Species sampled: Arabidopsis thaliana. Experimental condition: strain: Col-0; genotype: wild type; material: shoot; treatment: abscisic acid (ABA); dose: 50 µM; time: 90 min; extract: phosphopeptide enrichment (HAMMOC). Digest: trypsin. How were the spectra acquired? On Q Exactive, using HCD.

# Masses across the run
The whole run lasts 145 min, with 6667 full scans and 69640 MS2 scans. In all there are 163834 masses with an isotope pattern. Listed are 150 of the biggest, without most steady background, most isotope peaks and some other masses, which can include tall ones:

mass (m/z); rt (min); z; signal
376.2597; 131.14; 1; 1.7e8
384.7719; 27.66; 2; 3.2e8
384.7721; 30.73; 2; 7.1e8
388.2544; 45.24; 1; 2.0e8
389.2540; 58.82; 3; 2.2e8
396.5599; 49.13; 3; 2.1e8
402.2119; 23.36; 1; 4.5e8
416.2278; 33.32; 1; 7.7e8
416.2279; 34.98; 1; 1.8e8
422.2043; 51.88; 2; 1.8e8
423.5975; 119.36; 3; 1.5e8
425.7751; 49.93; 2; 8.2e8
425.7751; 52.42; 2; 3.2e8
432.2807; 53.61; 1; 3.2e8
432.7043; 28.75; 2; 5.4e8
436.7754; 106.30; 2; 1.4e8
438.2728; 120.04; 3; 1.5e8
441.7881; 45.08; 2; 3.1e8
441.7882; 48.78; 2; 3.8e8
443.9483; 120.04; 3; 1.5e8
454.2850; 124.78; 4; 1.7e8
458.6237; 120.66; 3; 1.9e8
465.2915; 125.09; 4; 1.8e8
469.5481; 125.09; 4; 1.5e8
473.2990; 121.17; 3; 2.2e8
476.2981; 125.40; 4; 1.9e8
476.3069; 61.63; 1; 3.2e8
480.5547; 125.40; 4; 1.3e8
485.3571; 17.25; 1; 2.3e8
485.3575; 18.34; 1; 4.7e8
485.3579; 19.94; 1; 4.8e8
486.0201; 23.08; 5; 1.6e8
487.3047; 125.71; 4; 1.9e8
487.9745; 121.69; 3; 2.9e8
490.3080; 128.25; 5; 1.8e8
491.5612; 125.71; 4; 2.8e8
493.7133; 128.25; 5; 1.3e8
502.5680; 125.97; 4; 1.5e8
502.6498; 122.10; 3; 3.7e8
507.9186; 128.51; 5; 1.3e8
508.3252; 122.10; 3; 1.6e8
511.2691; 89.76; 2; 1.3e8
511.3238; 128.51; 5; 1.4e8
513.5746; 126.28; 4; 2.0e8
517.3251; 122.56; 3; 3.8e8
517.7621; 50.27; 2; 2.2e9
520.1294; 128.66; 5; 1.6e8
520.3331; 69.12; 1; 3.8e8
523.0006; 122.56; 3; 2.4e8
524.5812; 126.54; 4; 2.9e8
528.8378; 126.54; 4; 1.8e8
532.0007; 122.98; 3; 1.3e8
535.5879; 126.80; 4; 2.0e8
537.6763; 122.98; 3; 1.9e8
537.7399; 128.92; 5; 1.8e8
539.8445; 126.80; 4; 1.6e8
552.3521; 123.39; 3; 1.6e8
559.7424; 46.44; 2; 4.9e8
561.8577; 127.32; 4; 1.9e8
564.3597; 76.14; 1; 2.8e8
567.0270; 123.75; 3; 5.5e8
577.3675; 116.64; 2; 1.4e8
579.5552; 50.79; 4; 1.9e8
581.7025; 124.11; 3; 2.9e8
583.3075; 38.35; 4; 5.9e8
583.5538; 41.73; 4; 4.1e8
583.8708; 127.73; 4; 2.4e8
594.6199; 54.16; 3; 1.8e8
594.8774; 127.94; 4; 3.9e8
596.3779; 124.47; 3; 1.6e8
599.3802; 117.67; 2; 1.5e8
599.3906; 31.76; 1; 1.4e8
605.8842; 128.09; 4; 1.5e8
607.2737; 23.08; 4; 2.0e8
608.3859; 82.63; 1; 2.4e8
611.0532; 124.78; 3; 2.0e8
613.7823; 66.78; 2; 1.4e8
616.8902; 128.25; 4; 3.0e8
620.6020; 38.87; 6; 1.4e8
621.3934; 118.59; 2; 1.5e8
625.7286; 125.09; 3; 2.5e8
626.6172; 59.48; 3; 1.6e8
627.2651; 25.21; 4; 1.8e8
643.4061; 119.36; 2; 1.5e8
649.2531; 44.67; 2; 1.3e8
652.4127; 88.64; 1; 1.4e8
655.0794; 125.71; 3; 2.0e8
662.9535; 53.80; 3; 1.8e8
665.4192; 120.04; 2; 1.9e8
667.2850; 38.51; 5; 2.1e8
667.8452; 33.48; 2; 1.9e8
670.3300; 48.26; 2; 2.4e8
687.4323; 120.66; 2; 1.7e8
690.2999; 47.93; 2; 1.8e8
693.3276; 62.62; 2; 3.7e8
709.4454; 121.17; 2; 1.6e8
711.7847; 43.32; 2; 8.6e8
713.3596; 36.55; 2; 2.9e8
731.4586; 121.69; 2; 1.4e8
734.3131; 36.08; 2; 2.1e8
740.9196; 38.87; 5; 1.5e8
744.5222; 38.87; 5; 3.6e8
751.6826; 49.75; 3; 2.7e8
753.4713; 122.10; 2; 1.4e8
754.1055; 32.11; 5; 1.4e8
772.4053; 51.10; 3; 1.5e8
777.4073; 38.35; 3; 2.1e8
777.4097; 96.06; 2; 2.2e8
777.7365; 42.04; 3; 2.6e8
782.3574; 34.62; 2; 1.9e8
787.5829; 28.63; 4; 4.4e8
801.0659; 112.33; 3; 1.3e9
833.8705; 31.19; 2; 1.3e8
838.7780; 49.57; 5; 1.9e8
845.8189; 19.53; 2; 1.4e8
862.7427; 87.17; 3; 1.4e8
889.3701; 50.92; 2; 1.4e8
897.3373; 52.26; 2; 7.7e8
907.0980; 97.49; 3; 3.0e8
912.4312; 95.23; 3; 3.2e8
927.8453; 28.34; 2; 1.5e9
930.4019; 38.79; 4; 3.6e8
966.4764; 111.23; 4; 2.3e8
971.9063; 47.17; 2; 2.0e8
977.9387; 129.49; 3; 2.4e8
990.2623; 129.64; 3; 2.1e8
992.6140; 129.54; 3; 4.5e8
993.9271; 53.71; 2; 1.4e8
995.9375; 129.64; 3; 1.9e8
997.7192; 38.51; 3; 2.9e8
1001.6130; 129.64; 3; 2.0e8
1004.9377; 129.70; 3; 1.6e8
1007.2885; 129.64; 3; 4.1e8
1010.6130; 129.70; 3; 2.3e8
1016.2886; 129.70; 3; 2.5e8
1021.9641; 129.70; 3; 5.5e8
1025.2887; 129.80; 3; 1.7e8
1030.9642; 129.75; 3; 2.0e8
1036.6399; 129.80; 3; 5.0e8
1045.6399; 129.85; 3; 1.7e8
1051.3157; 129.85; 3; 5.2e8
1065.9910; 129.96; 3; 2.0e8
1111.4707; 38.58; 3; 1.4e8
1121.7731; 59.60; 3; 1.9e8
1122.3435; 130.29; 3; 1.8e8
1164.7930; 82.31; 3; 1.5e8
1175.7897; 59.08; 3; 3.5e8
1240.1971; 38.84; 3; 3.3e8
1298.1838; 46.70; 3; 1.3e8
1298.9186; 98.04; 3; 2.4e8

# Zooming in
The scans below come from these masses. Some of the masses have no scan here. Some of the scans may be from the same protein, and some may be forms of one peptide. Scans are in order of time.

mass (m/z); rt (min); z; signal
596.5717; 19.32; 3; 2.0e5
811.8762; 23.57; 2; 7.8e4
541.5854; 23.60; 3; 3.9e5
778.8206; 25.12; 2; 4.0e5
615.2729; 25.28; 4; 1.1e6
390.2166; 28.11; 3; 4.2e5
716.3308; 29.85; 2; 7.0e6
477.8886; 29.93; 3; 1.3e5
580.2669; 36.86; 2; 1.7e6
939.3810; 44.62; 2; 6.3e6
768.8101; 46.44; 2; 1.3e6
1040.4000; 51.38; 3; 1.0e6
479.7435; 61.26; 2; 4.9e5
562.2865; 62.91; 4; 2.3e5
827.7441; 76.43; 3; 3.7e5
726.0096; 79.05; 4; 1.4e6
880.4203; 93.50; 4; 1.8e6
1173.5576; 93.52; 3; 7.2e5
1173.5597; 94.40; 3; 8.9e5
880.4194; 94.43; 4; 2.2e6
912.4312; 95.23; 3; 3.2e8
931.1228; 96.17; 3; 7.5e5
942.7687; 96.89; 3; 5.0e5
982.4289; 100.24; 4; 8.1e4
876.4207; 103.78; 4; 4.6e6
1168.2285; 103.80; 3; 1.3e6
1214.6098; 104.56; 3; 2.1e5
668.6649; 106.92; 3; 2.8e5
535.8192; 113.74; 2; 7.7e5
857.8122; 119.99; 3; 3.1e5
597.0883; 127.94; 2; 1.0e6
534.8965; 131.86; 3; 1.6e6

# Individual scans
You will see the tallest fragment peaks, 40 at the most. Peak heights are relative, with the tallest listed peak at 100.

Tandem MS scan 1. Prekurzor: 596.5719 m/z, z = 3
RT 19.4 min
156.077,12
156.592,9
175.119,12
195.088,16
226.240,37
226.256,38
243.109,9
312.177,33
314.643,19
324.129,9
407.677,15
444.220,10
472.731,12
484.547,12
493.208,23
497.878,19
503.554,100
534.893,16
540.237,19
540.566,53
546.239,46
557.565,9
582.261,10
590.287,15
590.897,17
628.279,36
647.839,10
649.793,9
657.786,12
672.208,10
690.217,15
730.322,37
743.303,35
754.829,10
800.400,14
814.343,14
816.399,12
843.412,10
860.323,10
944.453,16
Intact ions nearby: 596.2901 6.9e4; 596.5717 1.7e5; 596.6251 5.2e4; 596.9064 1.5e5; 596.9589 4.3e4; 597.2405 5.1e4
First choice: C(+47.98)QGHESLGNADSNDHR 85% / something unlisted 15%
Peaks accounted for: y1 +R (175.119), y2 +H (312.177), y2++ (156.592), y5 +SND (628.279), y5++ (314.643), y6 +D (743.303), y7 +A (814.343), y7++ (407.677), y9++ +GN (493.208), y12++ +ESL (657.786), y13+++ +H (484.547), y14++ +G (754.829), y14+++ (503.554), y15+++ +Q (546.239), b6 (690.217), b8 +LG (860.323), b6-H2O (672.208), precursor-NH3+++ (590.897), GNA internal (243.109), GHE internal (324.129)

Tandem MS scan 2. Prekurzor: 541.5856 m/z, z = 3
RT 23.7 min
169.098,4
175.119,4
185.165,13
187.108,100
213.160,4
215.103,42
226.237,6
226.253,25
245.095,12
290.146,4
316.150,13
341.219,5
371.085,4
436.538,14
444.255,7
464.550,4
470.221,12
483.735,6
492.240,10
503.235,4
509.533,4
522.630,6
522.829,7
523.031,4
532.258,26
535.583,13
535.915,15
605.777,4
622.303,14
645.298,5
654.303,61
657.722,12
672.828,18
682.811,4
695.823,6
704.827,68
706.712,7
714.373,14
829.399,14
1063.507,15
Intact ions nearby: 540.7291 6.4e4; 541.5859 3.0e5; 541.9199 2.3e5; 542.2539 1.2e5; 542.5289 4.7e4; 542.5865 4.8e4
First choice: DVTPM(+15.99)PHN(+0.98)GC(+57.02)RPPK 99%
Peaks accounted for: y3 +PPK (341.219), y6 +GC(+57.02)R (714.373), y7 +N(+0.98) (829.399), y8++ +H (483.735), y9 +P (1063.507), y9++ (532.258), y10++ +M(+15.99) (605.777), y11++ +P (654.303), y11+++ (436.538), y12++ +T (704.827), y12+++ (470.221), b2 +DV (215.103), b3 +T (316.150), y11-CH4SO++ (622.303), y12-CH4SO++ (672.828), y12-H2O++ (695.823), a2 (187.108), precursor-H2O+++ (535.583), precursor-NH3+++ (535.915), PM(+15.99) internal (245.095)

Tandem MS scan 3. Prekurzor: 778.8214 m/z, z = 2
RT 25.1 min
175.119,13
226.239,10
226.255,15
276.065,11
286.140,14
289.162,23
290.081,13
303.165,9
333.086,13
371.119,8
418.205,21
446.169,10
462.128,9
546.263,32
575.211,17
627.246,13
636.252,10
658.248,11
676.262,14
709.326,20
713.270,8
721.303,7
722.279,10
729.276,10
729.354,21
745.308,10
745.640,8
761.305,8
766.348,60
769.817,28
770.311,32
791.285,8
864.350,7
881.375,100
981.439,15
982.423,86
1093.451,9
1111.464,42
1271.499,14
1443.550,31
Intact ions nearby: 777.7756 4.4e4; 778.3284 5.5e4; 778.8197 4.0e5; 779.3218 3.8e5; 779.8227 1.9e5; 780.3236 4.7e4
First choice: IGDC(+57.02)ETN(+0.98)GYQENR 99%
Peaks accounted for: y1 +R (175.119), y2 +N (289.162), y3 +E (418.205), y4 +Q (546.263), y5 +Y (709.326), y6 +G (766.348), y7 +N(+0.98) (881.375), y8 +T (982.423), y9 +E (1111.464), y10 +C(+57.02) (1271.499), y10++ (636.252), y12 +GD (1443.550), y12++ (722.279), b3 +IGD (286.140), b4 +C(+57.02) (446.169), b5 +E (575.211), b6 +T (676.262), b7 +N(+0.98) (791.285), y7-NH3 (864.350), y9-H2O (1093.451), y10-H2O++ (627.246), y12-H2O++ (713.270), b6-H2O (658.248), precursor-H2O++ (769.817), precursor-NH3++ (770.311), DC(+57.02) internal (276.065), C(+57.02)E internal (290.081), GDC(+57.02) internal (333.086), GDC(+57.02)E internal (462.128)

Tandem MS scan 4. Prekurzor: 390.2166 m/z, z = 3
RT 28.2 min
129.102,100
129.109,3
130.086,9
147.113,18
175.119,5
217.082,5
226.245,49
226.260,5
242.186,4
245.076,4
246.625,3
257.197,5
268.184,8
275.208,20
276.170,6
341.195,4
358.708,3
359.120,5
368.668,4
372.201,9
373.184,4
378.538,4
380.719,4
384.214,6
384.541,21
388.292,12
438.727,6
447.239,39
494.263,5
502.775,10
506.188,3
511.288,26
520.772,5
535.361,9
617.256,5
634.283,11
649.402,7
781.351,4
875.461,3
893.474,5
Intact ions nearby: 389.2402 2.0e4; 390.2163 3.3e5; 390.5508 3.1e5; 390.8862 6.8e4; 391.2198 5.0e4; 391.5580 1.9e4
First choice: FKDENFIKK 99%
Peaks accounted for: y1 +K (147.113), y2 +K (275.208), y3 +I (388.292), y4 +F (535.361), y4++ (268.184), y5 +N (649.402), y7 +DE (893.474), y7++ (447.239), y8++ +K (511.288), y8+++ (341.195), b2 +FK (276.170), b5 +DEN (634.283), b6 +F (781.351), y1-H2O (129.102), y1-NH3 (130.086), y2-H2O (257.197), y6-H2O++ (380.719), y7-H2O (875.461), y7-NH3++ (438.727), y8-NH3++ (502.775), b3-H2O (373.184), b5-NH3 (617.256), precursor-H2O+++ (384.214), precursor-NH3+++ (384.541), DE-CO internal (217.082), IK internal (242.186), DE internal (245.076), DEN internal (359.120), DENF internal (506.188)

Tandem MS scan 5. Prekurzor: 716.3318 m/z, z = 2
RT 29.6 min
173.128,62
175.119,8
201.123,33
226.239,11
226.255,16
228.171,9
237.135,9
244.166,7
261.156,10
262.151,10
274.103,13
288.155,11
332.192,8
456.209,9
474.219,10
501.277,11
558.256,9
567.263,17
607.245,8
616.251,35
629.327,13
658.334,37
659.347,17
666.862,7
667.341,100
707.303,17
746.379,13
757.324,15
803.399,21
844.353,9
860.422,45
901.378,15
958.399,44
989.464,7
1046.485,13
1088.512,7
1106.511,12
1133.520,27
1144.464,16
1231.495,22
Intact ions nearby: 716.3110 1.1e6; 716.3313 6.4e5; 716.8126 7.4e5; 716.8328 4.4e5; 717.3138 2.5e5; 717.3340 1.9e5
First choice: KVS(+79.97)SFSSPAEANK 40% / KVSS(+79.97)FSSPAEANK 35% / KVSSFSS(+79.97)PAEANK 10% / something unlisted 15%
Peaks accounted for, assuming the first: y2 +NK (261.156), y3 +A (332.192), y6 +PAE (629.327), y8 +SS (803.399), b2 +KV (228.171), y11-H3PO4 (1106.511), precursor-H3PO4++ (667.341)

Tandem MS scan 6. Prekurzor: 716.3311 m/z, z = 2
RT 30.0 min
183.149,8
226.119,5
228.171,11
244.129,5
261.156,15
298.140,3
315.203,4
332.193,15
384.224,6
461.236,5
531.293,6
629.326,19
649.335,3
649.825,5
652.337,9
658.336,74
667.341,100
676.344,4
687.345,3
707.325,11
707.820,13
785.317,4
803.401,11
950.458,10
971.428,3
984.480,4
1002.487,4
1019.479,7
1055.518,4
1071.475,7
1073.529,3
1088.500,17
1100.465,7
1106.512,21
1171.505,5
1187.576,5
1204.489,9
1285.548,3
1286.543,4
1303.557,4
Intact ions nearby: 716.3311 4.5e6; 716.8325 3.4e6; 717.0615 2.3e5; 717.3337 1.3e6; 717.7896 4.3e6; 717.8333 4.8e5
First choice: KVSS(+79.97)FSSPAEANK 98%
Peaks accounted for: y2 +NK (261.156), y3 +A (332.193), y4 +E (461.236), y6 +PA (629.326), y9 +FSS (950.458), y11 +SS(+79.97) (1204.489), y12 +V (1303.557), b2 +KV (228.171), b3 +S (315.203), b9 (971.428), b10 +E (1100.465), b11 +A (1171.505), b12 +N (1285.548), y2-NH3 (244.129), y10-H3PO4 (1019.479), y11-H3PO4 (1106.512), b4-H3PO4 (384.224), b5-H3PO4 (531.293), b7-H2O (785.317), b10-H3PO4 (1002.487), b11-H3PO4 (1073.529), b12-H3PO4 (1187.576), precursor-H3PO4++ (667.341), precursor-H2O++ (707.325), precursor-NH3++ (707.820), PAE internal (298.140), b12 M+1 (1286.543)

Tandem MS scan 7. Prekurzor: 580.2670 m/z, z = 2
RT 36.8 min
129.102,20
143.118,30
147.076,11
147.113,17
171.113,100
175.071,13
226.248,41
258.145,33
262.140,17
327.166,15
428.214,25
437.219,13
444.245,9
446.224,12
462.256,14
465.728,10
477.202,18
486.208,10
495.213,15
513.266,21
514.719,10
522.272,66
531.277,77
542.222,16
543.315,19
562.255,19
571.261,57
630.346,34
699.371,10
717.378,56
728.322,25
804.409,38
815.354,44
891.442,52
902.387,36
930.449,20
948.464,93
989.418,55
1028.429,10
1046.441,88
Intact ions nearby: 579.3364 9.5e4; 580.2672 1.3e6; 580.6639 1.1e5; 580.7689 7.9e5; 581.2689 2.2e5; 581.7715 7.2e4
First choice: LGSSSSVS(+79.97)LDK 95%
Peaks accounted for: y1 +K (147.113), y2 +D (262.140), y4 +S(+79.97)L (542.222), y6 +SV (728.322), y7 +S (815.354), y8 +S (902.387), y9 +S (989.418), y9++ (495.213), y10 +G (1046.441), b2 +LG (171.113), b3 +S (258.145), y1-H2O (129.102), y4-H3PO4 (444.245), y5-H3PO4 (543.315), y6-H3PO4 (630.346), y7-H3PO4 (717.378), y8-H3PO4 (804.409), y9-H3PO4 (891.442), y9-H3PO4++ (446.224), y9-H2O++ (486.208), y10-H3PO4 (948.464), y10-H2O (1028.429), y10-H2O++ (514.719), b4-H2O (327.166), a2 (143.118), precursor-H3PO4++ (531.277), precursor-H2O++ (571.261), SS-CO internal (147.076), SS internal (175.071)

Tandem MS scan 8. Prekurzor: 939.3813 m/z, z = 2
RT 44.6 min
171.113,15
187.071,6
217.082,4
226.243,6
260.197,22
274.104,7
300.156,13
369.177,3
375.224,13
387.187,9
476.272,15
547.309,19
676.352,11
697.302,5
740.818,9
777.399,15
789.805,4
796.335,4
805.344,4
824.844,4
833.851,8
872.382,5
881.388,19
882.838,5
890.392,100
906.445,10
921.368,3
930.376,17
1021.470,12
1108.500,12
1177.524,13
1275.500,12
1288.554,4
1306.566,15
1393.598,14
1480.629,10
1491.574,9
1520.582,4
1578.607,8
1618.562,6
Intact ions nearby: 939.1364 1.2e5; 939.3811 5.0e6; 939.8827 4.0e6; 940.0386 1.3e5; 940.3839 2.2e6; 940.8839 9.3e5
First choice: IGESSES(+79.97)SDETEATDLK 90%
Peaks accounted for: y2 +LK (260.197), y3 +D (375.224), y4 +T (476.272), y5 +A (547.309), y6 +E (676.352), y7 +T (777.399), y8 +E (906.445), y9 +D (1021.470), y10 +S (1108.500), y11 +S(+79.97) (1275.500), y13 +SE (1491.574), y14 +S (1578.607), y14++ (789.805), y16++ +GE (882.838), b2 +IG (171.113), b3 +E (300.156), b4 +S (387.187), b15 (1618.562), y11-H3PO4 (1177.524), y12-H3PO4 (1306.566), y13-H3PO4 (1393.598), y13-H3PO4++ (697.302), y14-H3PO4 (1480.629), y14-H3PO4++ (740.818), y15-H3PO4++ (805.344), y16-H3PO4++ (833.851), b4-H2O (369.177), b15-H3PO4 (1520.582), precursor-H3PO4++ (890.392), precursor-H2O++ (930.376), GE internal (187.071), ES internal (217.082), GES internal (274.104)

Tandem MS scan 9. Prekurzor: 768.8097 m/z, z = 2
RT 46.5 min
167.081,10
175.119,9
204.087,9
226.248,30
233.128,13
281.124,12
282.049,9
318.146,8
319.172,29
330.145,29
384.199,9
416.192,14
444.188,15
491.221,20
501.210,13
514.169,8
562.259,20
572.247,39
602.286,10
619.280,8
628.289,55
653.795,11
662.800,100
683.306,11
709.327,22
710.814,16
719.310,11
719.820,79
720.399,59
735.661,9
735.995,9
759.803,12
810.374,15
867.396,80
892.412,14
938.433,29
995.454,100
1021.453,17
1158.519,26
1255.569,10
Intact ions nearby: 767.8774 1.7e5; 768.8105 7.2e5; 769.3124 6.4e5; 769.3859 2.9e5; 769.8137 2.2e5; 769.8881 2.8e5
First choice: GGS(+79.97)PYGAGTFAGDGSR 99%
Peaks accounted for: y1 +R (175.119), y3 +GS (319.172), y5 +GD (491.221), y6 +A (562.259), y7 +F (709.327), y8 +T (810.374), y9 +G (867.396), y10 +A (938.433), y11 +G (995.454), y12 +Y (1158.519), y13 +P (1255.569), y13++ (628.289), b3 +GGS(+79.97) (282.049), y4-H2O (416.192), y13-H2O++ (619.280), y14-H3PO4++ (662.800), b4-H3PO4 (281.124), b5-H3PO4 (444.188), b6-H3PO4 (501.210), b7-H3PO4 (572.247), precursor-H3PO4++ (719.820), precursor-H2O++ (759.803), PYG internal (318.146)

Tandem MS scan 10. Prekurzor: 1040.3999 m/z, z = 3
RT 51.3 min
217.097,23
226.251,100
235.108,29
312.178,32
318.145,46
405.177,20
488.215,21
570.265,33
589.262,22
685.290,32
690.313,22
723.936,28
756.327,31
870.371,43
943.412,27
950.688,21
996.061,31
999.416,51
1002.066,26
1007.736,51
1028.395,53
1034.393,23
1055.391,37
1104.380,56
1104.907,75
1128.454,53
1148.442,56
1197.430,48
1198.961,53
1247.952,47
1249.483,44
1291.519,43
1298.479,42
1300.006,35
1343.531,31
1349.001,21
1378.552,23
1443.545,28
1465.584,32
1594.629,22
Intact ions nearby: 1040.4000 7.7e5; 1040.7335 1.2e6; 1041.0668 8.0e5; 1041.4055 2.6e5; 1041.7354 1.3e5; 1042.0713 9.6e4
First choice: FSTSTTTSVS(+79.97)DSEDESSYEENADEEHR 50% / FSTSTTTSVSDS(+79.97)EDESSYEENADEEHR 45%
Peaks accounted for, assuming the first: y2 +HR (312.178), y4 +EE (570.265), y5 +D (685.290), y6 +A (756.327), y7 +N (870.371), y8 +E (999.416), y9 +E (1128.454), y10 +Y (1291.519), y11 +S (1378.552), y12 +S (1465.584), y13 +E (1594.629), y18++ (1104.380), y20++ +SV (1197.430), y21++ +T (1247.952), y22++ +T (1298.479), y23++ +T (1349.001), b2 +FS (235.108), y18-H3PO4++ (1055.391), y20-H3PO4++ (1148.442), y21-H3PO4++ (1198.961), y22-H3PO4++ (1249.483), y23-H3PO4++ (1300.006), y24-H3PO4++ (1343.531), b2-H2O (217.097), b3-H2O (318.145), b4-H2O (405.177), precursor-H3PO4+++ (1007.736), precursor-H2O+++ (1034.393)

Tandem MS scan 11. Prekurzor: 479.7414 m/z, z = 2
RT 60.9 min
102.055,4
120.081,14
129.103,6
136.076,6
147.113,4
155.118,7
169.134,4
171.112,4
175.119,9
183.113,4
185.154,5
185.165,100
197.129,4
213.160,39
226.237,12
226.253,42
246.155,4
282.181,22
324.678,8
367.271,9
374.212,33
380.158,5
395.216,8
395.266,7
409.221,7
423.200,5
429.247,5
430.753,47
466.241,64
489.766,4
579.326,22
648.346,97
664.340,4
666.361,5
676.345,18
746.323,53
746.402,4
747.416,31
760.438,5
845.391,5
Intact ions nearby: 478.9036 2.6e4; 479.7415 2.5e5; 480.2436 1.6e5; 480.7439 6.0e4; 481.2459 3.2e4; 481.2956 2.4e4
First choice: LVS(+79.97)IGYAR 99%
Peaks accounted for: y1 +R (175.119), y2 +A (246.155), y3 +Y (409.221), y4 +G (466.241), y5 +I (579.326), y6 +S(+79.97) (746.323), y7 +V (845.391), y7++ (423.200), b2 +LV (213.160), b3 +S(+79.97) (380.158), y6-H3PO4 (648.346), y6-H3PO4++ (324.678), y7-H3PO4 (747.416), y7-H3PO4++ (374.212), b3-H3PO4 (282.181), b4-H3PO4 (395.266), a2 (185.165), precursor-H3PO4++ (430.753), IG internal (171.112), immonium Y (136.076)

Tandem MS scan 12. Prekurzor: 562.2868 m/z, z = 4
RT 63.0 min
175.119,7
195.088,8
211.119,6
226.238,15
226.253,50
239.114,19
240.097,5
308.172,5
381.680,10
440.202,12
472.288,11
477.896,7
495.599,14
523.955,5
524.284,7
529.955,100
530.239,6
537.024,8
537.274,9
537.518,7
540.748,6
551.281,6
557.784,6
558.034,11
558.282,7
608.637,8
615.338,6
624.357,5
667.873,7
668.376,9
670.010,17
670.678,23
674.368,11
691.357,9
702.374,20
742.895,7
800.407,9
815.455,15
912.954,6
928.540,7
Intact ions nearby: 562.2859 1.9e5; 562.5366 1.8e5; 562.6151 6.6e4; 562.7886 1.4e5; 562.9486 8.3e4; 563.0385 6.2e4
First choice: THAISHDAGYHQLISHW(+3.99)LR 85% / something unlisted 15%
Peaks accounted for: y1 +R (175.119), y4 +HW(+3.99)L (615.338), y4++ (308.172), y5 +S (702.374), y6 +I (815.455), y7 +L (928.540), y12++ (742.895), y12+++ (495.599), y13++ +D (800.407), y15+++ +SH (608.637), y17+++ +AI (670.010), y18++++ +H (537.024), b2 +TH (239.114), b7++ (381.680), b12+++ (440.202), b13+++ +L (477.896), a2 (211.119), precursor-H2O++++ (557.784), precursor-NH3++++ (558.034), y18++++ M+1 (537.274), precursor-NH3++++ M+1 (558.282)

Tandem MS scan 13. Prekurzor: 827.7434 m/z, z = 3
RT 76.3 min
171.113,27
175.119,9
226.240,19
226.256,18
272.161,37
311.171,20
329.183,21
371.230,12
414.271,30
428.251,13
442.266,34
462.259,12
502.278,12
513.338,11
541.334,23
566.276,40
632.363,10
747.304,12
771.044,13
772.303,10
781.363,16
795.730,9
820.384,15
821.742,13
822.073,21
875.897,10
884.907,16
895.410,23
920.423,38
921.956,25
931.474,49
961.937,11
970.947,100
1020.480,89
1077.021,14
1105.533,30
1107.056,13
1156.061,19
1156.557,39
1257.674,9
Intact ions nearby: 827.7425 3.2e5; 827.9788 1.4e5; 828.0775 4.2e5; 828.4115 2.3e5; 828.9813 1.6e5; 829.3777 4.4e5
First choice: GITGLVTAETNS(+79.97)PTKPSDAVSVEK 90% / GITGLVTAET(+79.97)NSPTKPSDAVSVEK 10%
Peaks accounted for, assuming the first: y4 (462.259), y6 +AV (632.363), y9 +PSD (931.474), y12 +PTK (1257.674), y15++ +TNS(+79.97) (820.384), y16++ +E (884.907), y17++ +A (920.423), y18++ +T (970.947), y19++ +V (1020.480), y20++ +L (1077.021), y21++ +G (1105.533), y22++ +T (1156.061), y22+++ (771.044), b2 +GI (171.113), b3 +T (272.161), b4 +G (329.183), b5 +L (442.266), b6 +V (541.334), y16-H2O++ (875.897), y18-H3PO4++ (921.956), y18-H2O++ (961.937), b4-H2O (311.171), a5 (414.271), a6 (513.338), precursor-H2O+++ (821.742), precursor-NH3+++ (822.073), TGLV internal (371.230), y22++ M+1 (1156.557)

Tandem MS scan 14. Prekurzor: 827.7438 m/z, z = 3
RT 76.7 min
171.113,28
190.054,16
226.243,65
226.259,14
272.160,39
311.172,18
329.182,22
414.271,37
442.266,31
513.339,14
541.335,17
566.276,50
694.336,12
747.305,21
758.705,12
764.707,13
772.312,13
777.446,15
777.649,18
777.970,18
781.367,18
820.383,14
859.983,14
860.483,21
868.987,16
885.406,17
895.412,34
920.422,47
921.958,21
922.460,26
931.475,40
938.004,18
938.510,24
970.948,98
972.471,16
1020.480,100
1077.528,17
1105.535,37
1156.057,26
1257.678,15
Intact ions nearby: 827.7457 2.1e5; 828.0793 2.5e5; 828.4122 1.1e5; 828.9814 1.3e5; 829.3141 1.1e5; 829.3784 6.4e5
Same precursor as scan 13 and at about the same time. The peaks in common include scan 13's y9, y12, y15++, y17++, y18++, y19++, y21++ and y22++.
First choice: GITGLVTAETNS(+79.97)PTKPSDAVSVEK 80% / GITGLVTAET(+79.97)NSPTKPSDAVSVEK 5%
Peaks accounted for, assuming the first: y9 (931.475), y12 +PTK (1257.678), y15++ +TNS(+79.97) (820.383), y17++ +AE (920.422), y18++ +T (970.948), y19++ +V (1020.480), y21++ +GL (1105.535), y22++ +T (1156.057), b2 +GI (171.113), b3 +T (272.160), b4 +G (329.182), b5 +L (442.266), b6 +V (541.335), y18-H3PO4++ (921.958), b4-H2O (311.172), a5 (414.271), a6 (513.339), y18-H3PO4++ M+1 (922.460)

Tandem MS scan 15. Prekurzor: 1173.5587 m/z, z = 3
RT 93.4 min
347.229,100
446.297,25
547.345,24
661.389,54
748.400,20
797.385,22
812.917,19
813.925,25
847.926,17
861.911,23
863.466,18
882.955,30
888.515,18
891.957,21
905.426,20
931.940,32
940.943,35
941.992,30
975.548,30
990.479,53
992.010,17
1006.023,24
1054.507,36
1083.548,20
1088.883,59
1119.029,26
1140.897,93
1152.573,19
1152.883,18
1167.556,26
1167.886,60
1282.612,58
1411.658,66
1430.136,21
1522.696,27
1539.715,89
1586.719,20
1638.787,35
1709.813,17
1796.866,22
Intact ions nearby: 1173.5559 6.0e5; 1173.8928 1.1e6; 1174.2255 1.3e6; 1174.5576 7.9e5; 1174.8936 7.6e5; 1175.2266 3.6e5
First choice: SSPPPEKPTAHLS(+79.97)LAESAVQEC(+57.02)M(+15.99)SNINTVISK 40% / SS(+79.97)PPPEKPTAHLSLAESAVQEC(+57.02)M(+15.99)SNINTVISK 40% / SSPPPEKPT(+79.97)AHLSLAESAVQEC(+57.02)M(+15.99)SNINTVISK 5%
Peaks accounted for, assuming the first: y3 +ISK (347.229), y4 +V (446.297), y5 +T (547.345), y6 +N (661.389), y8 +NI (888.515), y9 +S (975.548), y11 +C(+57.02)M(+15.99) (1282.612), y12 +E (1411.658), y13 +Q (1539.715), y14 +V (1638.787), y15 +A (1709.813), y16 +S (1796.866), b15++ (797.385), b16++ +E (861.911), b17++ +S (905.426), b18++ +A (940.943), b19++ +V (990.479), b20++ +Q (1054.507), b21++ +E (1119.029), b29++ (1586.719), y13-NH3 (1522.696), b15-H3PO4++ (748.400), b16-H3PO4++ (812.917), b18-H3PO4++ (891.957), b18-H2O++ (931.940), precursor-H3PO4+++ (1140.897), precursor-H2O+++ (1167.556), precursor-NH3+++ (1167.886)

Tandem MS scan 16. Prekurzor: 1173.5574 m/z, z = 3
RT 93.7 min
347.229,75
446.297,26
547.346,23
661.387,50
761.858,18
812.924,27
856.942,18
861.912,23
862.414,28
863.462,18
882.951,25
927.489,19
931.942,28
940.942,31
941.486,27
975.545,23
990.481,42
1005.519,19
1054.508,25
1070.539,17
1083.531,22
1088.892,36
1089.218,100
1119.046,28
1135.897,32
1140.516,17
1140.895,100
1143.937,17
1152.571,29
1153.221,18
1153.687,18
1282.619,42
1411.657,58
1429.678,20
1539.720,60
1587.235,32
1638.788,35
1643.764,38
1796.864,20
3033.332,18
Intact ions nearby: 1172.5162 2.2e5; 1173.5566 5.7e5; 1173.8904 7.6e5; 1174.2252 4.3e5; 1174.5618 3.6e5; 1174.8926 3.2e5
First choice: SS(+79.97)PPPEKPTAHLSLAESAVQEC(+57.02)M(+15.99)SNINTVISK 45% / SSPPPEKPTAHLS(+79.97)LAESAVQEC(+57.02)M(+15.99)SNINTVISK 30% / SSPPPEKPT(+79.97)AHLSLAESAVQEC(+57.02)M(+15.99)SNINTVISK 10% / something unlisted 15%
Peaks accounted for, assuming the first: y3 +ISK (347.229), y4 +V (446.297), y5 +T (547.346), y6 +N (661.387), y9 +SNI (975.545), y11 +C(+57.02)M(+15.99) (1282.619), y12 +E (1411.657), y13 +Q (1539.720), y14 +V (1638.788), y16 +SA (1796.864), b16++ (861.912), b18++ +SA (940.942), b19++ +V (990.481), b20++ +Q (1054.508), b16-H3PO4++ (812.924), b18-H2O++ (931.942), b19-H3PO4++ (941.486), b20-H3PO4++ (1005.519), precursor-H3PO4+++ (1140.895), b16++ M+1 (862.414)

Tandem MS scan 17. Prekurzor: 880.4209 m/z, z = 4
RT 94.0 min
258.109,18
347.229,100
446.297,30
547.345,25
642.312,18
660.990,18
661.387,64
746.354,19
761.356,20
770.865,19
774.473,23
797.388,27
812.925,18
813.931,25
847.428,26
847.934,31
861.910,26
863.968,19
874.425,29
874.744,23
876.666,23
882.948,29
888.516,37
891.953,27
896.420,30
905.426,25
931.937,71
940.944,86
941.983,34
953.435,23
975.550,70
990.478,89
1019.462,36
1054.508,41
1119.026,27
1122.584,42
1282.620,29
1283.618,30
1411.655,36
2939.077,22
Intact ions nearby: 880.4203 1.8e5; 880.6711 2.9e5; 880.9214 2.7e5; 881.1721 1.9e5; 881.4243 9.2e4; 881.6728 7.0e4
First choice: SS(+79.97)PPPEKPTAHLSLAESAVQEC(+57.02)M(+15.99)SNINTVISK 50% / SSPPPEKPTAHLS(+79.97)LAESAVQEC(+57.02)M(+15.99)SNINTVISK 25% / SSPPPEKPT(+79.97)AHLSLAESAVQEC(+57.02)M(+15.99)SNINTVISK 10% / something unlisted 15%
Peaks accounted for, assuming the first: y3 +ISK (347.229), y4 +V (446.297), y5 +T (547.345), y6 +N (661.387), y7 +I (774.473), y8 +N (888.516), y9 +S (975.550), y10 +M(+15.99) (1122.584), y11 +C(+57.02) (1282.620), y12 +E (1411.655), b15++ (797.388), b16++ +E (861.910), b17++ +S (905.426), b18++ +A (940.944), b19++ +V (990.478), b20++ +Q (1054.508), b21++ +E (1119.026), b21+++ (746.354), b26+++ (953.435), y13-H2O++ (761.356), b16-H3PO4++ (812.925), b17-H2O++ (896.420), b18-H3PO4++ (891.953), b18-H2O++ (931.937), QE internal (258.109), y11 M+1 (1283.618)

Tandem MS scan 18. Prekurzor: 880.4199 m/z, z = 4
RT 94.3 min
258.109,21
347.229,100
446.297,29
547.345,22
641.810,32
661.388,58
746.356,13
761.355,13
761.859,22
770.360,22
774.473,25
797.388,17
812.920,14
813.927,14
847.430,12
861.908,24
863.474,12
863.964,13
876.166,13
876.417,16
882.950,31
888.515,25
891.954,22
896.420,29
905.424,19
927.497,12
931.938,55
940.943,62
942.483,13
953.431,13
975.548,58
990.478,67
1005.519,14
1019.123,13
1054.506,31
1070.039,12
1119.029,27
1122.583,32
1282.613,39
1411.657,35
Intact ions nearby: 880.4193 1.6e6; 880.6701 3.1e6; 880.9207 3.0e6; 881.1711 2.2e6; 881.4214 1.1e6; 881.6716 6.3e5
First choice: SS(+79.97)PPPEKPTAHLSLAESAVQEC(+57.02)M(+15.99)SNINTVISK 65% / SSPPPEKPTAHLS(+79.97)LAESAVQEC(+57.02)M(+15.99)SNINTVISK 20% / SSPPPEKPT(+79.97)AHLSLAESAVQEC(+57.02)M(+15.99)SNINTVISK 10%
Peaks accounted for, assuming the first: y3 +ISK (347.229), y4 +V (446.297), y5 +T (547.345), y6 +N (661.388), y7 +I (774.473), y8 +N (888.515), y9 +S (975.548), y10 +M(+15.99) (1122.583), y11 +C(+57.02) (1282.613), y11++ (641.810), y12 +E (1411.657), y13++ +Q (770.360), b15++ (797.388), b16++ +E (861.908), b17++ +S (905.424), b18++ +A (940.943), b19++ +V (990.478), b20++ +Q (1054.506), b21++ +E (1119.029), b21+++ (746.356), b26+++ (953.431), y13-H2O++ (761.355), b16-H3PO4++ (812.920), b17-H2O++ (896.420), b18-H3PO4++ (891.954), b18-H2O++ (931.938), b20-H3PO4++ (1005.519), b21-H3PO4++ (1070.039), precursor-NH3++++ (876.166), QE internal (258.109), y13-H2O++ M+1 (761.859), precursor-NH3++++ M+1 (876.417)

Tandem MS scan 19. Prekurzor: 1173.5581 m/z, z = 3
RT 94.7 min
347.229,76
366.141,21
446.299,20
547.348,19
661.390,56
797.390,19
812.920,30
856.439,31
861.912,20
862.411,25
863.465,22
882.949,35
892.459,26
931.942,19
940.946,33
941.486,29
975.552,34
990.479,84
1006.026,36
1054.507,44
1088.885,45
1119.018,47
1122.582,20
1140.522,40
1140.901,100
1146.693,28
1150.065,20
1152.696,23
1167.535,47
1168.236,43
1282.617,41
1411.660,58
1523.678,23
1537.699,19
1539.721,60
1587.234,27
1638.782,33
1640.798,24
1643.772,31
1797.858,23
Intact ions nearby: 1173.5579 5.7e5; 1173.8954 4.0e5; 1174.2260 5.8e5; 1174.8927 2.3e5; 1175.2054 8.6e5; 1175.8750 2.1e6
First choice: SSPPPEKPTAHLS(+79.97)LAESAVQEC(+57.02)M(+15.99)SNINTVISK 45% / SS(+79.97)PPPEKPTAHLSLAESAVQEC(+57.02)M(+15.99)SNINTVISK 35% / SSPPPEKPT(+79.97)AHLSLAESAVQEC(+57.02)M(+15.99)SNINTVISK 5%
Peaks accounted for, assuming the first: y3 +ISK (347.229), y4 +V (446.299), y5 +T (547.348), y6 +N (661.390), y9 +SNI (975.552), y10 +M(+15.99) (1122.582), y11 +C(+57.02) (1282.617), y12 +E (1411.660), y13 +Q (1539.721), y14 +V (1638.782), b15++ (797.390), b16++ +E (861.912), b18++ +SA (940.946), b19++ +V (990.479), b20++ +Q (1054.507), b16-H3PO4++ (812.920), b17-H3PO4++ (856.439), b18-H2O++ (931.942), b19-H3PO4++ (941.486), b22-H3PO4++ (1150.065), precursor-H3PO4+++ (1140.901), b16++ M+1 (862.411)

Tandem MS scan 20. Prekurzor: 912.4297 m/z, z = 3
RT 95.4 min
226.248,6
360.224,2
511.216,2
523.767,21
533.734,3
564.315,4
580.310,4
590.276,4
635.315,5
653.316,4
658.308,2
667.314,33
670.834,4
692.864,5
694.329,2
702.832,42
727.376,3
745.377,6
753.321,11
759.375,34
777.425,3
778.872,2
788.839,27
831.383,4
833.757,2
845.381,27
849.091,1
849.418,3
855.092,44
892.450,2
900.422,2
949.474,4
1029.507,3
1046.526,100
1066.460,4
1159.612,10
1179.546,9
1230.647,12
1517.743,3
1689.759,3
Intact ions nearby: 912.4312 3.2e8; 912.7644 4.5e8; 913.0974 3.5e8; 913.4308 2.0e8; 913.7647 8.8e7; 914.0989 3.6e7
First choice: unassigned

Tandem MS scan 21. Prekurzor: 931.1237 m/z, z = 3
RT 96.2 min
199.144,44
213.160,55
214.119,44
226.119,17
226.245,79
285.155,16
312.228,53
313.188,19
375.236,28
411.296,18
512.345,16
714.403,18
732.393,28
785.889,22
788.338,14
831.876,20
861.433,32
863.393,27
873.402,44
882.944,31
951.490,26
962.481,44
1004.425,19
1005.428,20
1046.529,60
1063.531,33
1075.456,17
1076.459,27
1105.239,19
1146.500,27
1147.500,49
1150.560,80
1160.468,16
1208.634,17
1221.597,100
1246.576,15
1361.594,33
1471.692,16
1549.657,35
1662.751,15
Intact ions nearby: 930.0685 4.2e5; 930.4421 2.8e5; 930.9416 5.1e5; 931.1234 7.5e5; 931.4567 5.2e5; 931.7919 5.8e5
First choice: LVVVTSDVENDGENVASTTEDEITVR 99%
Peaks accounted for: y3 +TVR (375.236), y6 +DEI (732.393), y7 +E (861.433), y8 +T (962.481), y9 +T (1063.531), y10 +S (1150.560), y11 +A (1221.597), b2 +LV (213.160), b3 +V (312.228), b4 +V (411.296), b5 +T (512.345), b7 +SD (714.403), b14 (1471.692), VV internal (199.144), NV internal (214.119), NVA internal (285.155)

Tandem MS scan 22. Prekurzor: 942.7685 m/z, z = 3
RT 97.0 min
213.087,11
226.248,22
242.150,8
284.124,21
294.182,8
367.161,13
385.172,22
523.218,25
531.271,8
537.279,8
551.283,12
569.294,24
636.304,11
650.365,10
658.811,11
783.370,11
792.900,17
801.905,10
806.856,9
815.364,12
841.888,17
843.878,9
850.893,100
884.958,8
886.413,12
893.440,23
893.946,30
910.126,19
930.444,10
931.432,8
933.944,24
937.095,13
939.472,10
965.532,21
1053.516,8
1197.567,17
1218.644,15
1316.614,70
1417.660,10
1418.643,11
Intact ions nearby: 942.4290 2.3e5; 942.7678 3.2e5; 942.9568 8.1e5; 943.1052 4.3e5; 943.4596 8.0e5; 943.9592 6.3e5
First choice: HTGAGILSMANSGPNTN(+0.98)GSQFFIC(+57.02)TDK 60% / HTGAGILSMANSGPN(+0.98)TNGSQFFIC(+57.02)TDK 25% / something unlisted 15%
Peaks accounted for, assuming the first: y4 (523.218), y5 +I (636.304), y6 +F (783.370), y7 +F (930.444), y12 (1418.643), y14++ +PN (815.364), y15++ +G (843.878), b6 (537.279), b7 +L (650.365), b10 +SMA (939.472), b11 +N (1053.516), b13 +SG (1197.567), y14-NH3++ (806.856), precursor-NH3+++ (937.095), AGI internal (242.150)

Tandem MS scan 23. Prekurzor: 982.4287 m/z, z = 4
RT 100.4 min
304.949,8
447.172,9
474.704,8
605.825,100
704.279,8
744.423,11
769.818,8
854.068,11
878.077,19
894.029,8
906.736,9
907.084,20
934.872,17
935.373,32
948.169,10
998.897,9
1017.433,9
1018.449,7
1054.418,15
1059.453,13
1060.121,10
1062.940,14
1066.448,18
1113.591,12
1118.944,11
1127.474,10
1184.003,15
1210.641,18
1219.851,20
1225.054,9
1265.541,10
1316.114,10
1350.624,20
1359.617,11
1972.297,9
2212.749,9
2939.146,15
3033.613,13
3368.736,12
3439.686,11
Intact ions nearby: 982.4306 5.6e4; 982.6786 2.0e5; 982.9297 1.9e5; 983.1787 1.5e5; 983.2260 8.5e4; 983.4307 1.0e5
First choice: GTIPSVVGS(+79.97)PPYYYLQQQGM(+15.99)M(+15.99)QHWPQEQHPDES 35% / GTIPS(+79.97)VVGSPPYYYLQQQGM(+15.99)M(+15.99)QHWPQEQHPDES 10% / something unlisted 55%
Peaks accounted for, assuming the first: y4 (447.172), y9 (1066.448), y15++ (934.872), y16++ +Q (998.897), y17++ +Q (1062.940), y17-NH3++ (1054.418), y15++ M+1 (935.373)

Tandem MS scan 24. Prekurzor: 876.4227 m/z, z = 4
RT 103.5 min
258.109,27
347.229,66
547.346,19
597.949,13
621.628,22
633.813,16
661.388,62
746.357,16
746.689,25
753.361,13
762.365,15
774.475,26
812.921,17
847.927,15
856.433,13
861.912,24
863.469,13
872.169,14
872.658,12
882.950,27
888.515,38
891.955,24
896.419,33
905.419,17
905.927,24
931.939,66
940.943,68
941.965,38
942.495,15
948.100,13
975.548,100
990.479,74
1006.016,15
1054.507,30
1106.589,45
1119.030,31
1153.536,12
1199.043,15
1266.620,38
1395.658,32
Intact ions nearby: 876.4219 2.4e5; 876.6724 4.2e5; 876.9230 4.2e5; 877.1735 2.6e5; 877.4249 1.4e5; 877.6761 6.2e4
First choice: SS(+79.97)PPPEKPTAHLSLAESAVQEC(+57.02)MSNINTVISK 55% / SSPPPEKPTAHLS(+79.97)LAESAVQEC(+57.02)MSNINTVISK 25% / SSPPPEKPT(+79.97)AHLSLAESAVQEC(+57.02)MSNINTVISK 10%
Peaks accounted for, assuming the first: y3 +ISK (347.229), y5 +TV (547.346), y6 +N (661.388), y7 +I (774.475), y8 +N (888.515), y9 +S (975.548), y10 +M (1106.589), y11 +C(+57.02) (1266.620), y11++ (633.813), y12 +E (1395.658), y13++ +Q (762.365), b16++ (861.912), b17++ +S (905.419), b18++ +A (940.943), b19++ +V (990.479), b20++ +Q (1054.507), b21++ +E (1119.030), b21+++ (746.357), b22++ +C(+57.02) (1199.043), b26+++ (948.100), b14-NH3++ (753.361), b16-H3PO4++ (812.921), b17-H3PO4++ (856.433), b17-H2O++ (896.419), b18-H3PO4++ (891.955), b18-H2O++ (931.939), precursor-NH3++++ (872.169), QE internal (258.109), b21+++ M+1 (746.689), b17++ M+1 (905.927)

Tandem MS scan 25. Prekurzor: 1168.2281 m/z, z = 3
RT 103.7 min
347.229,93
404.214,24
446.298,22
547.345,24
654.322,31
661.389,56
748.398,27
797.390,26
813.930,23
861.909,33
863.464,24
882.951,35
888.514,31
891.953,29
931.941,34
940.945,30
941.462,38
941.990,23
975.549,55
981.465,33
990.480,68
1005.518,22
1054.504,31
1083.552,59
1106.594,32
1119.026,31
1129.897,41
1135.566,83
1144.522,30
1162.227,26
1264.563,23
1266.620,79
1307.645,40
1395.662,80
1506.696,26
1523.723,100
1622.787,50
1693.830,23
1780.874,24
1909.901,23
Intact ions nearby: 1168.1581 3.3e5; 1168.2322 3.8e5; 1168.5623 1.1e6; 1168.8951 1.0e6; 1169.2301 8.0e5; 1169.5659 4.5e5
First choice: SSPPPEKPTAHLS(+79.97)LAESAVQEC(+57.02)MSNINTVISK 40% / SS(+79.97)PPPEKPTAHLSLAESAVQEC(+57.02)MSNINTVISK 40% / SSPPPEKPT(+79.97)AHLSLAESAVQEC(+57.02)MSNINTVISK 5%
Peaks accounted for, assuming the first: y3 +ISK (347.229), y4 +V (446.298), y5 +T (547.345), y6 +N (661.389), y8 +NI (888.514), y9 +S (975.549), y10 +M (1106.594), y11 +C(+57.02) (1266.620), y12 +E (1395.662), y13 +Q (1523.723), y14 +V (1622.787), y15 +A (1693.830), y16 +S (1780.874), y17 +E (1909.901), b15++ (797.390), b16++ +E (861.909), b18++ +SA (940.945), b19++ +V (990.480), b20++ +Q (1054.504), b21++ +E (1119.026), b23++ +C(+57.02)M (1264.563), y13-NH3 (1506.696), b15-H3PO4++ (748.398), b18-H3PO4++ (891.953), b18-H2O++ (931.941), b19-H2O++ (981.465), b20-H3PO4++ (1005.518), precursor-H3PO4+++ (1135.566), precursor-H2O+++ (1162.227)

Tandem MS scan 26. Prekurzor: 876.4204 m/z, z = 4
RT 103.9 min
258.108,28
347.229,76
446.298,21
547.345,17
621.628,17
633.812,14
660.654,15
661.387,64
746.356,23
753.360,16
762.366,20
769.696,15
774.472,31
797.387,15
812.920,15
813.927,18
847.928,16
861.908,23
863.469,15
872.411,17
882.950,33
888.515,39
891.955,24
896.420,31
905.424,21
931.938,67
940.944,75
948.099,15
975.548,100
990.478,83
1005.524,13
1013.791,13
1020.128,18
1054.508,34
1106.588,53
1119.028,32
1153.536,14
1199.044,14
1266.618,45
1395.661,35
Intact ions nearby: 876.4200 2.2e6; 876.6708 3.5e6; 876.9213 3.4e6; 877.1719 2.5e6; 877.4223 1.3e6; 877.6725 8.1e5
First choice: SS(+79.97)PPPEKPTAHLSLAESAVQEC(+57.02)MSNINTVISK 55% / SSPPPEKPTAHLS(+79.97)LAESAVQEC(+57.02)MSNINTVISK 25% / SSPPPEKPT(+79.97)AHLSLAESAVQEC(+57.02)MSNINTVISK 10%
Peaks accounted for, assuming the first: y3 +ISK (347.229), y4 +V (446.298), y5 +T (547.345), y6 +N (661.387), y7 +I (774.472), y8 +N (888.515), y9 +S (975.548), y10 +M (1106.588), y11 +C(+57.02) (1266.618), y11++ (633.812), y12 +E (1395.661), y13++ +Q (762.366), b15++ (797.387), b16++ +E (861.908), b17++ +S (905.424), b18++ +A (940.944), b19++ +V (990.478), b19+++ (660.654), b20++ +Q (1054.508), b21++ +E (1119.028), b21+++ (746.356), b22++ +C(+57.02) (1199.044), b26+++ (948.099), b14-NH3++ (753.360), b16-H3PO4++ (812.920), b17-H2O++ (896.420), b18-H3PO4++ (891.955), b18-H2O++ (931.938), b20-H3PO4++ (1005.524), QE internal (258.108)

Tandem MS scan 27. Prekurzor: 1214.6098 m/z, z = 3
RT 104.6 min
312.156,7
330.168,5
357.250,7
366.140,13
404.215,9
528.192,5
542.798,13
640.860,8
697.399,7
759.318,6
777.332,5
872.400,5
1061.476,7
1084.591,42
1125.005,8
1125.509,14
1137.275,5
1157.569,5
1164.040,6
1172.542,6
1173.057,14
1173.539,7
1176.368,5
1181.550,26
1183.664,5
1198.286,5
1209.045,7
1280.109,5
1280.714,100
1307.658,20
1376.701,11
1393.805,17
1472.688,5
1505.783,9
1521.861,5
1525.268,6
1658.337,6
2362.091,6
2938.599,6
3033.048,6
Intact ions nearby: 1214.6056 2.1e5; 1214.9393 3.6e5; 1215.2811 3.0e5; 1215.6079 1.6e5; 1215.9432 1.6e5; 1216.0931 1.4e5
First choice: DTITDSGSISNNDDTKVEDLQLPVPETASLEPIK 90%
Peaks accounted for: y3 +PIK (357.250), y10 (1084.591), y10++ (542.798), y11 +V (1183.664), y12 +P (1280.714), y12++ (640.860), y13 +L (1393.805), y13++ (697.399), y14 +Q (1521.861), y25++ (1376.701), b3 +DTI (330.168), b8 (777.332), b21++ (1125.005), b22 +L (2362.091), b22++ (1181.550), b3-H2O (312.156), b8-H2O (759.318), b9-H2O (872.400), b22-H2O++ (1172.542), b21++ M+1 (1125.509)

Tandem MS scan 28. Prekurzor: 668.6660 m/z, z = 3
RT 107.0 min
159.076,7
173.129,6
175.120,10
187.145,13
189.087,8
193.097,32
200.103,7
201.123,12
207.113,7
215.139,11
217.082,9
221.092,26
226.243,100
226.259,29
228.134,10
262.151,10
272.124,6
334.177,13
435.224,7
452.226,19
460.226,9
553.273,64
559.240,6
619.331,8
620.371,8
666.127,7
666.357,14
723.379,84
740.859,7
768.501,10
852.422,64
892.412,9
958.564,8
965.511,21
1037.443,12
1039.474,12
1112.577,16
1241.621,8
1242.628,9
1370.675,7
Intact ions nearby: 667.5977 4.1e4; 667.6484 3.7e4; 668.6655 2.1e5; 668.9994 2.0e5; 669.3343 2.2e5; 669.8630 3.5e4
First choice: GYITAQEEFLEGITW(+3.99)SR 90%
Peaks accounted for: y1 +R (175.120), y2 +S (262.151), y3 +W(+3.99) (452.226), y4 +T (553.273), y5 +I (666.357), y6 +G (723.379), y7 +E (852.422), y8 +L (965.511), y9 +F (1112.577), y10 +E (1241.621), b2 +GY (221.092), b3 +I (334.177), b4 +T (435.224), b8 (892.412), b9 +F (1039.474), y12-H2O++ (740.859), a2 (193.097), IT-CO internal (187.145), AQ internal (200.103), IT internal (215.139), y10 M+1 (1242.628)

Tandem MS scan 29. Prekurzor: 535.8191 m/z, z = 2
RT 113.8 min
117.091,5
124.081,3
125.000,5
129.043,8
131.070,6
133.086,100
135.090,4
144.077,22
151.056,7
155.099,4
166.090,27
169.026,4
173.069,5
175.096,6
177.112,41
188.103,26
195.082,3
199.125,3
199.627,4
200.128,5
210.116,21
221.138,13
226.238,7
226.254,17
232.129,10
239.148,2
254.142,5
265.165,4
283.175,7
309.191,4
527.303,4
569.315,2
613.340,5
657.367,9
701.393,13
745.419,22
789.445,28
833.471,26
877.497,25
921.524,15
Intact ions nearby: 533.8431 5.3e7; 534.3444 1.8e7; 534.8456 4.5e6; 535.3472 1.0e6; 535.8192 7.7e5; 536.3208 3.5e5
First choice: no peptide assigned

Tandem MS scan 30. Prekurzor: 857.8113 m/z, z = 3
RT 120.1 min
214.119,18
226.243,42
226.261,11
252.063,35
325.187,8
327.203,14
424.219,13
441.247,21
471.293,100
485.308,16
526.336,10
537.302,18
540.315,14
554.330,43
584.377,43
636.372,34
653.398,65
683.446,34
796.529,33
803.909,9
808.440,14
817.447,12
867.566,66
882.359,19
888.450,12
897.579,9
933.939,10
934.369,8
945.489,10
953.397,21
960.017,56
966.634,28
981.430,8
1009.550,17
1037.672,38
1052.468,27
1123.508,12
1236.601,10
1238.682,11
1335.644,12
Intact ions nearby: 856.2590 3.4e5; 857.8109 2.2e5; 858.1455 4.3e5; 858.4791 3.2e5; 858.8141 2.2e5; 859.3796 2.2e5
First choice: IANALAVM(+15.99)GQASLEDKIIASIGLEK 40% / something unlisted 60%
Peaks accounted for: y18++ (960.017), y19++ +V (1009.550), b6 (554.330), b7 +V (653.398), b6-NH3 (537.302), b7-NH3 (636.372), a6 (526.336)

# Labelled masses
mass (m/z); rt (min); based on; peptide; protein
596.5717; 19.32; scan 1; C(+47.98)QGHESLGNADSNDHR; KEA1
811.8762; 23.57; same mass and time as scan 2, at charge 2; DVTPM(+15.99)PHN(+0.98)GC(+57.02)RPPK; rps11
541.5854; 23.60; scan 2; DVTPM(+15.99)PHN(+0.98)GC(+57.02)RPPK; rps11
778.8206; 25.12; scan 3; IGDC(+57.02)ETN(+0.98)GYQENR; At4g33500
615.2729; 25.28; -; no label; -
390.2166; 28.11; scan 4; FKDENFIKK; CYP18-4 (or a close relative)
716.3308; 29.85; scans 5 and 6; KVSS(+79.97)FSSPAEANK; PUB13
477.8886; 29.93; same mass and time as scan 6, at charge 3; KVSS(+79.97)FSSPAEANK; PUB13
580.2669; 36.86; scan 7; LGSSSSVS(+79.97)LDK; SAC9
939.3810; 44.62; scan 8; IGESSES(+79.97)SDETEATDLK; KEA1
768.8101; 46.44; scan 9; GGS(+79.97)PYGAGTFAGDGSR; FQR1 (or a close relative)
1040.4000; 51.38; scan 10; FSTSTTTSVS(+79.97)DSEDESSYEENADEEHR (site uncertain); Exocyst subunit Exo70 family protein (A0A7G2FNS0)
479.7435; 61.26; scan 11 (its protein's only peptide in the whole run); LVS(+79.97)IGYAR; Uncharacterized protein (A0A654EXL2) (rests on one peptide)
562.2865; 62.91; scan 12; THAISHDAGYHQLISHW(+3.99)LR; LOX2
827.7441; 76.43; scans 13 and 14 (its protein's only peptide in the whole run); GITGLVTAETNS(+79.97)PTKPSDAVSVEK (site uncertain); ABCC4 (rests on one peptide)
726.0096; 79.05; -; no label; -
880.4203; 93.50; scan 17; SS(+79.97)PPPEKPTAHLSLAESAVQEC(+57.02)M(+15.99)SNINTVISK (site uncertain); Exocyst subunit Exo70 family protein (A0A7G2FNS0)
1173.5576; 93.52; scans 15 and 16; SS(+79.97)PPPEKPTAHLSLAESAVQEC(+57.02)M(+15.99)SNINTVISK (site uncertain); Exocyst subunit Exo70 family protein (A0A7G2FNS0)
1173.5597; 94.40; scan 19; SSPPPEKPTAHLS(+79.97)LAESAVQEC(+57.02)M(+15.99)SNINTVISK (site uncertain); Exocyst subunit Exo70 family protein (A0A7G2FNS0)
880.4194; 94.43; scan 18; SS(+79.97)PPPEKPTAHLSLAESAVQEC(+57.02)M(+15.99)SNINTVISK (site uncertain); Exocyst subunit Exo70 family protein (A0A7G2FNS0)
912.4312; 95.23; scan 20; no label; -
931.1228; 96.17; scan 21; LVVVTSDVENDGENVASTTEDEITVR; At4g33500
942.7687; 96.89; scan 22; HTGAGILSMANSGPNTN(+0.98)GSQFFIC(+57.02)TDK (site uncertain); CYP18-4
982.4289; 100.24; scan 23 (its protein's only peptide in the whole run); GTIPSVVGS(+79.97)PPYYYLQQQGM(+15.99)M(+15.99)QHWPQEQHPDES (only a guess); NFYC2, if the peptide is right (rests on one peptide)
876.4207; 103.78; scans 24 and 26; SS(+79.97)PPPEKPTAHLSLAESAVQEC(+57.02)MSNINTVISK (site uncertain); Exocyst subunit Exo70 family protein (A0A7G2FNS0)
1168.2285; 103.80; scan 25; SSPPPEKPTAHLS(+79.97)LAESAVQEC(+57.02)MSNINTVISK (site uncertain); Exocyst subunit Exo70 family protein (A0A7G2FNS0)
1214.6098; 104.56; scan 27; DTITDSGSISNNDDTKVEDLQLPVPETASLEPIK; At4g33500
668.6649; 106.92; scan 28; GYITAQEEFLEGITW(+3.99)SR; LOX2
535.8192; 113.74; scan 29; no label; -
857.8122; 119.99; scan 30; IANALAVM(+15.99)GQASLEDKIIASIGLEK (only a guess); SAC9, if the peptide is right
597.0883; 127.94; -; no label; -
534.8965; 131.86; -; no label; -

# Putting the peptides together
- Scans 1 and 8: 2 peptides of K(+) efflux antiporter 1, chloroplastic (KEA1, Q9ZTZ7). These scans cover residues 98-130 of its 1193 residues.
- Scans 3, 21 and 27: 3 peptides of Probable protein phosphatase 2C 62 (At4g33500, Q93V88). These scans cover residues 240-252 and 407-466 of its 724 residues.
- Scans 4 and 22: 2 peptides of Peptidyl-prolyl cis-trans isomerase CYP18-4 (CYP18-4, Q42406). These scans cover residues 90-125 of its 172 residues. 1 of the peptides could also come from a close relative.
- Scans 10, 15, 16, 17, 18, 19, 24, 25 and 26: 2 peptides of Exocyst subunit Exo70 family protein (AT9943_LOCUS22623, A0A7G2FNS0). These scans cover residues 8-39 and 132-158 of its 634 residues.
- Scans 12 and 28: 2 peptides of Lipoxygenase 2, chloroplastic (LOX2, P38418). These scans cover residues 77-93 and 539-557 of its 896 residues.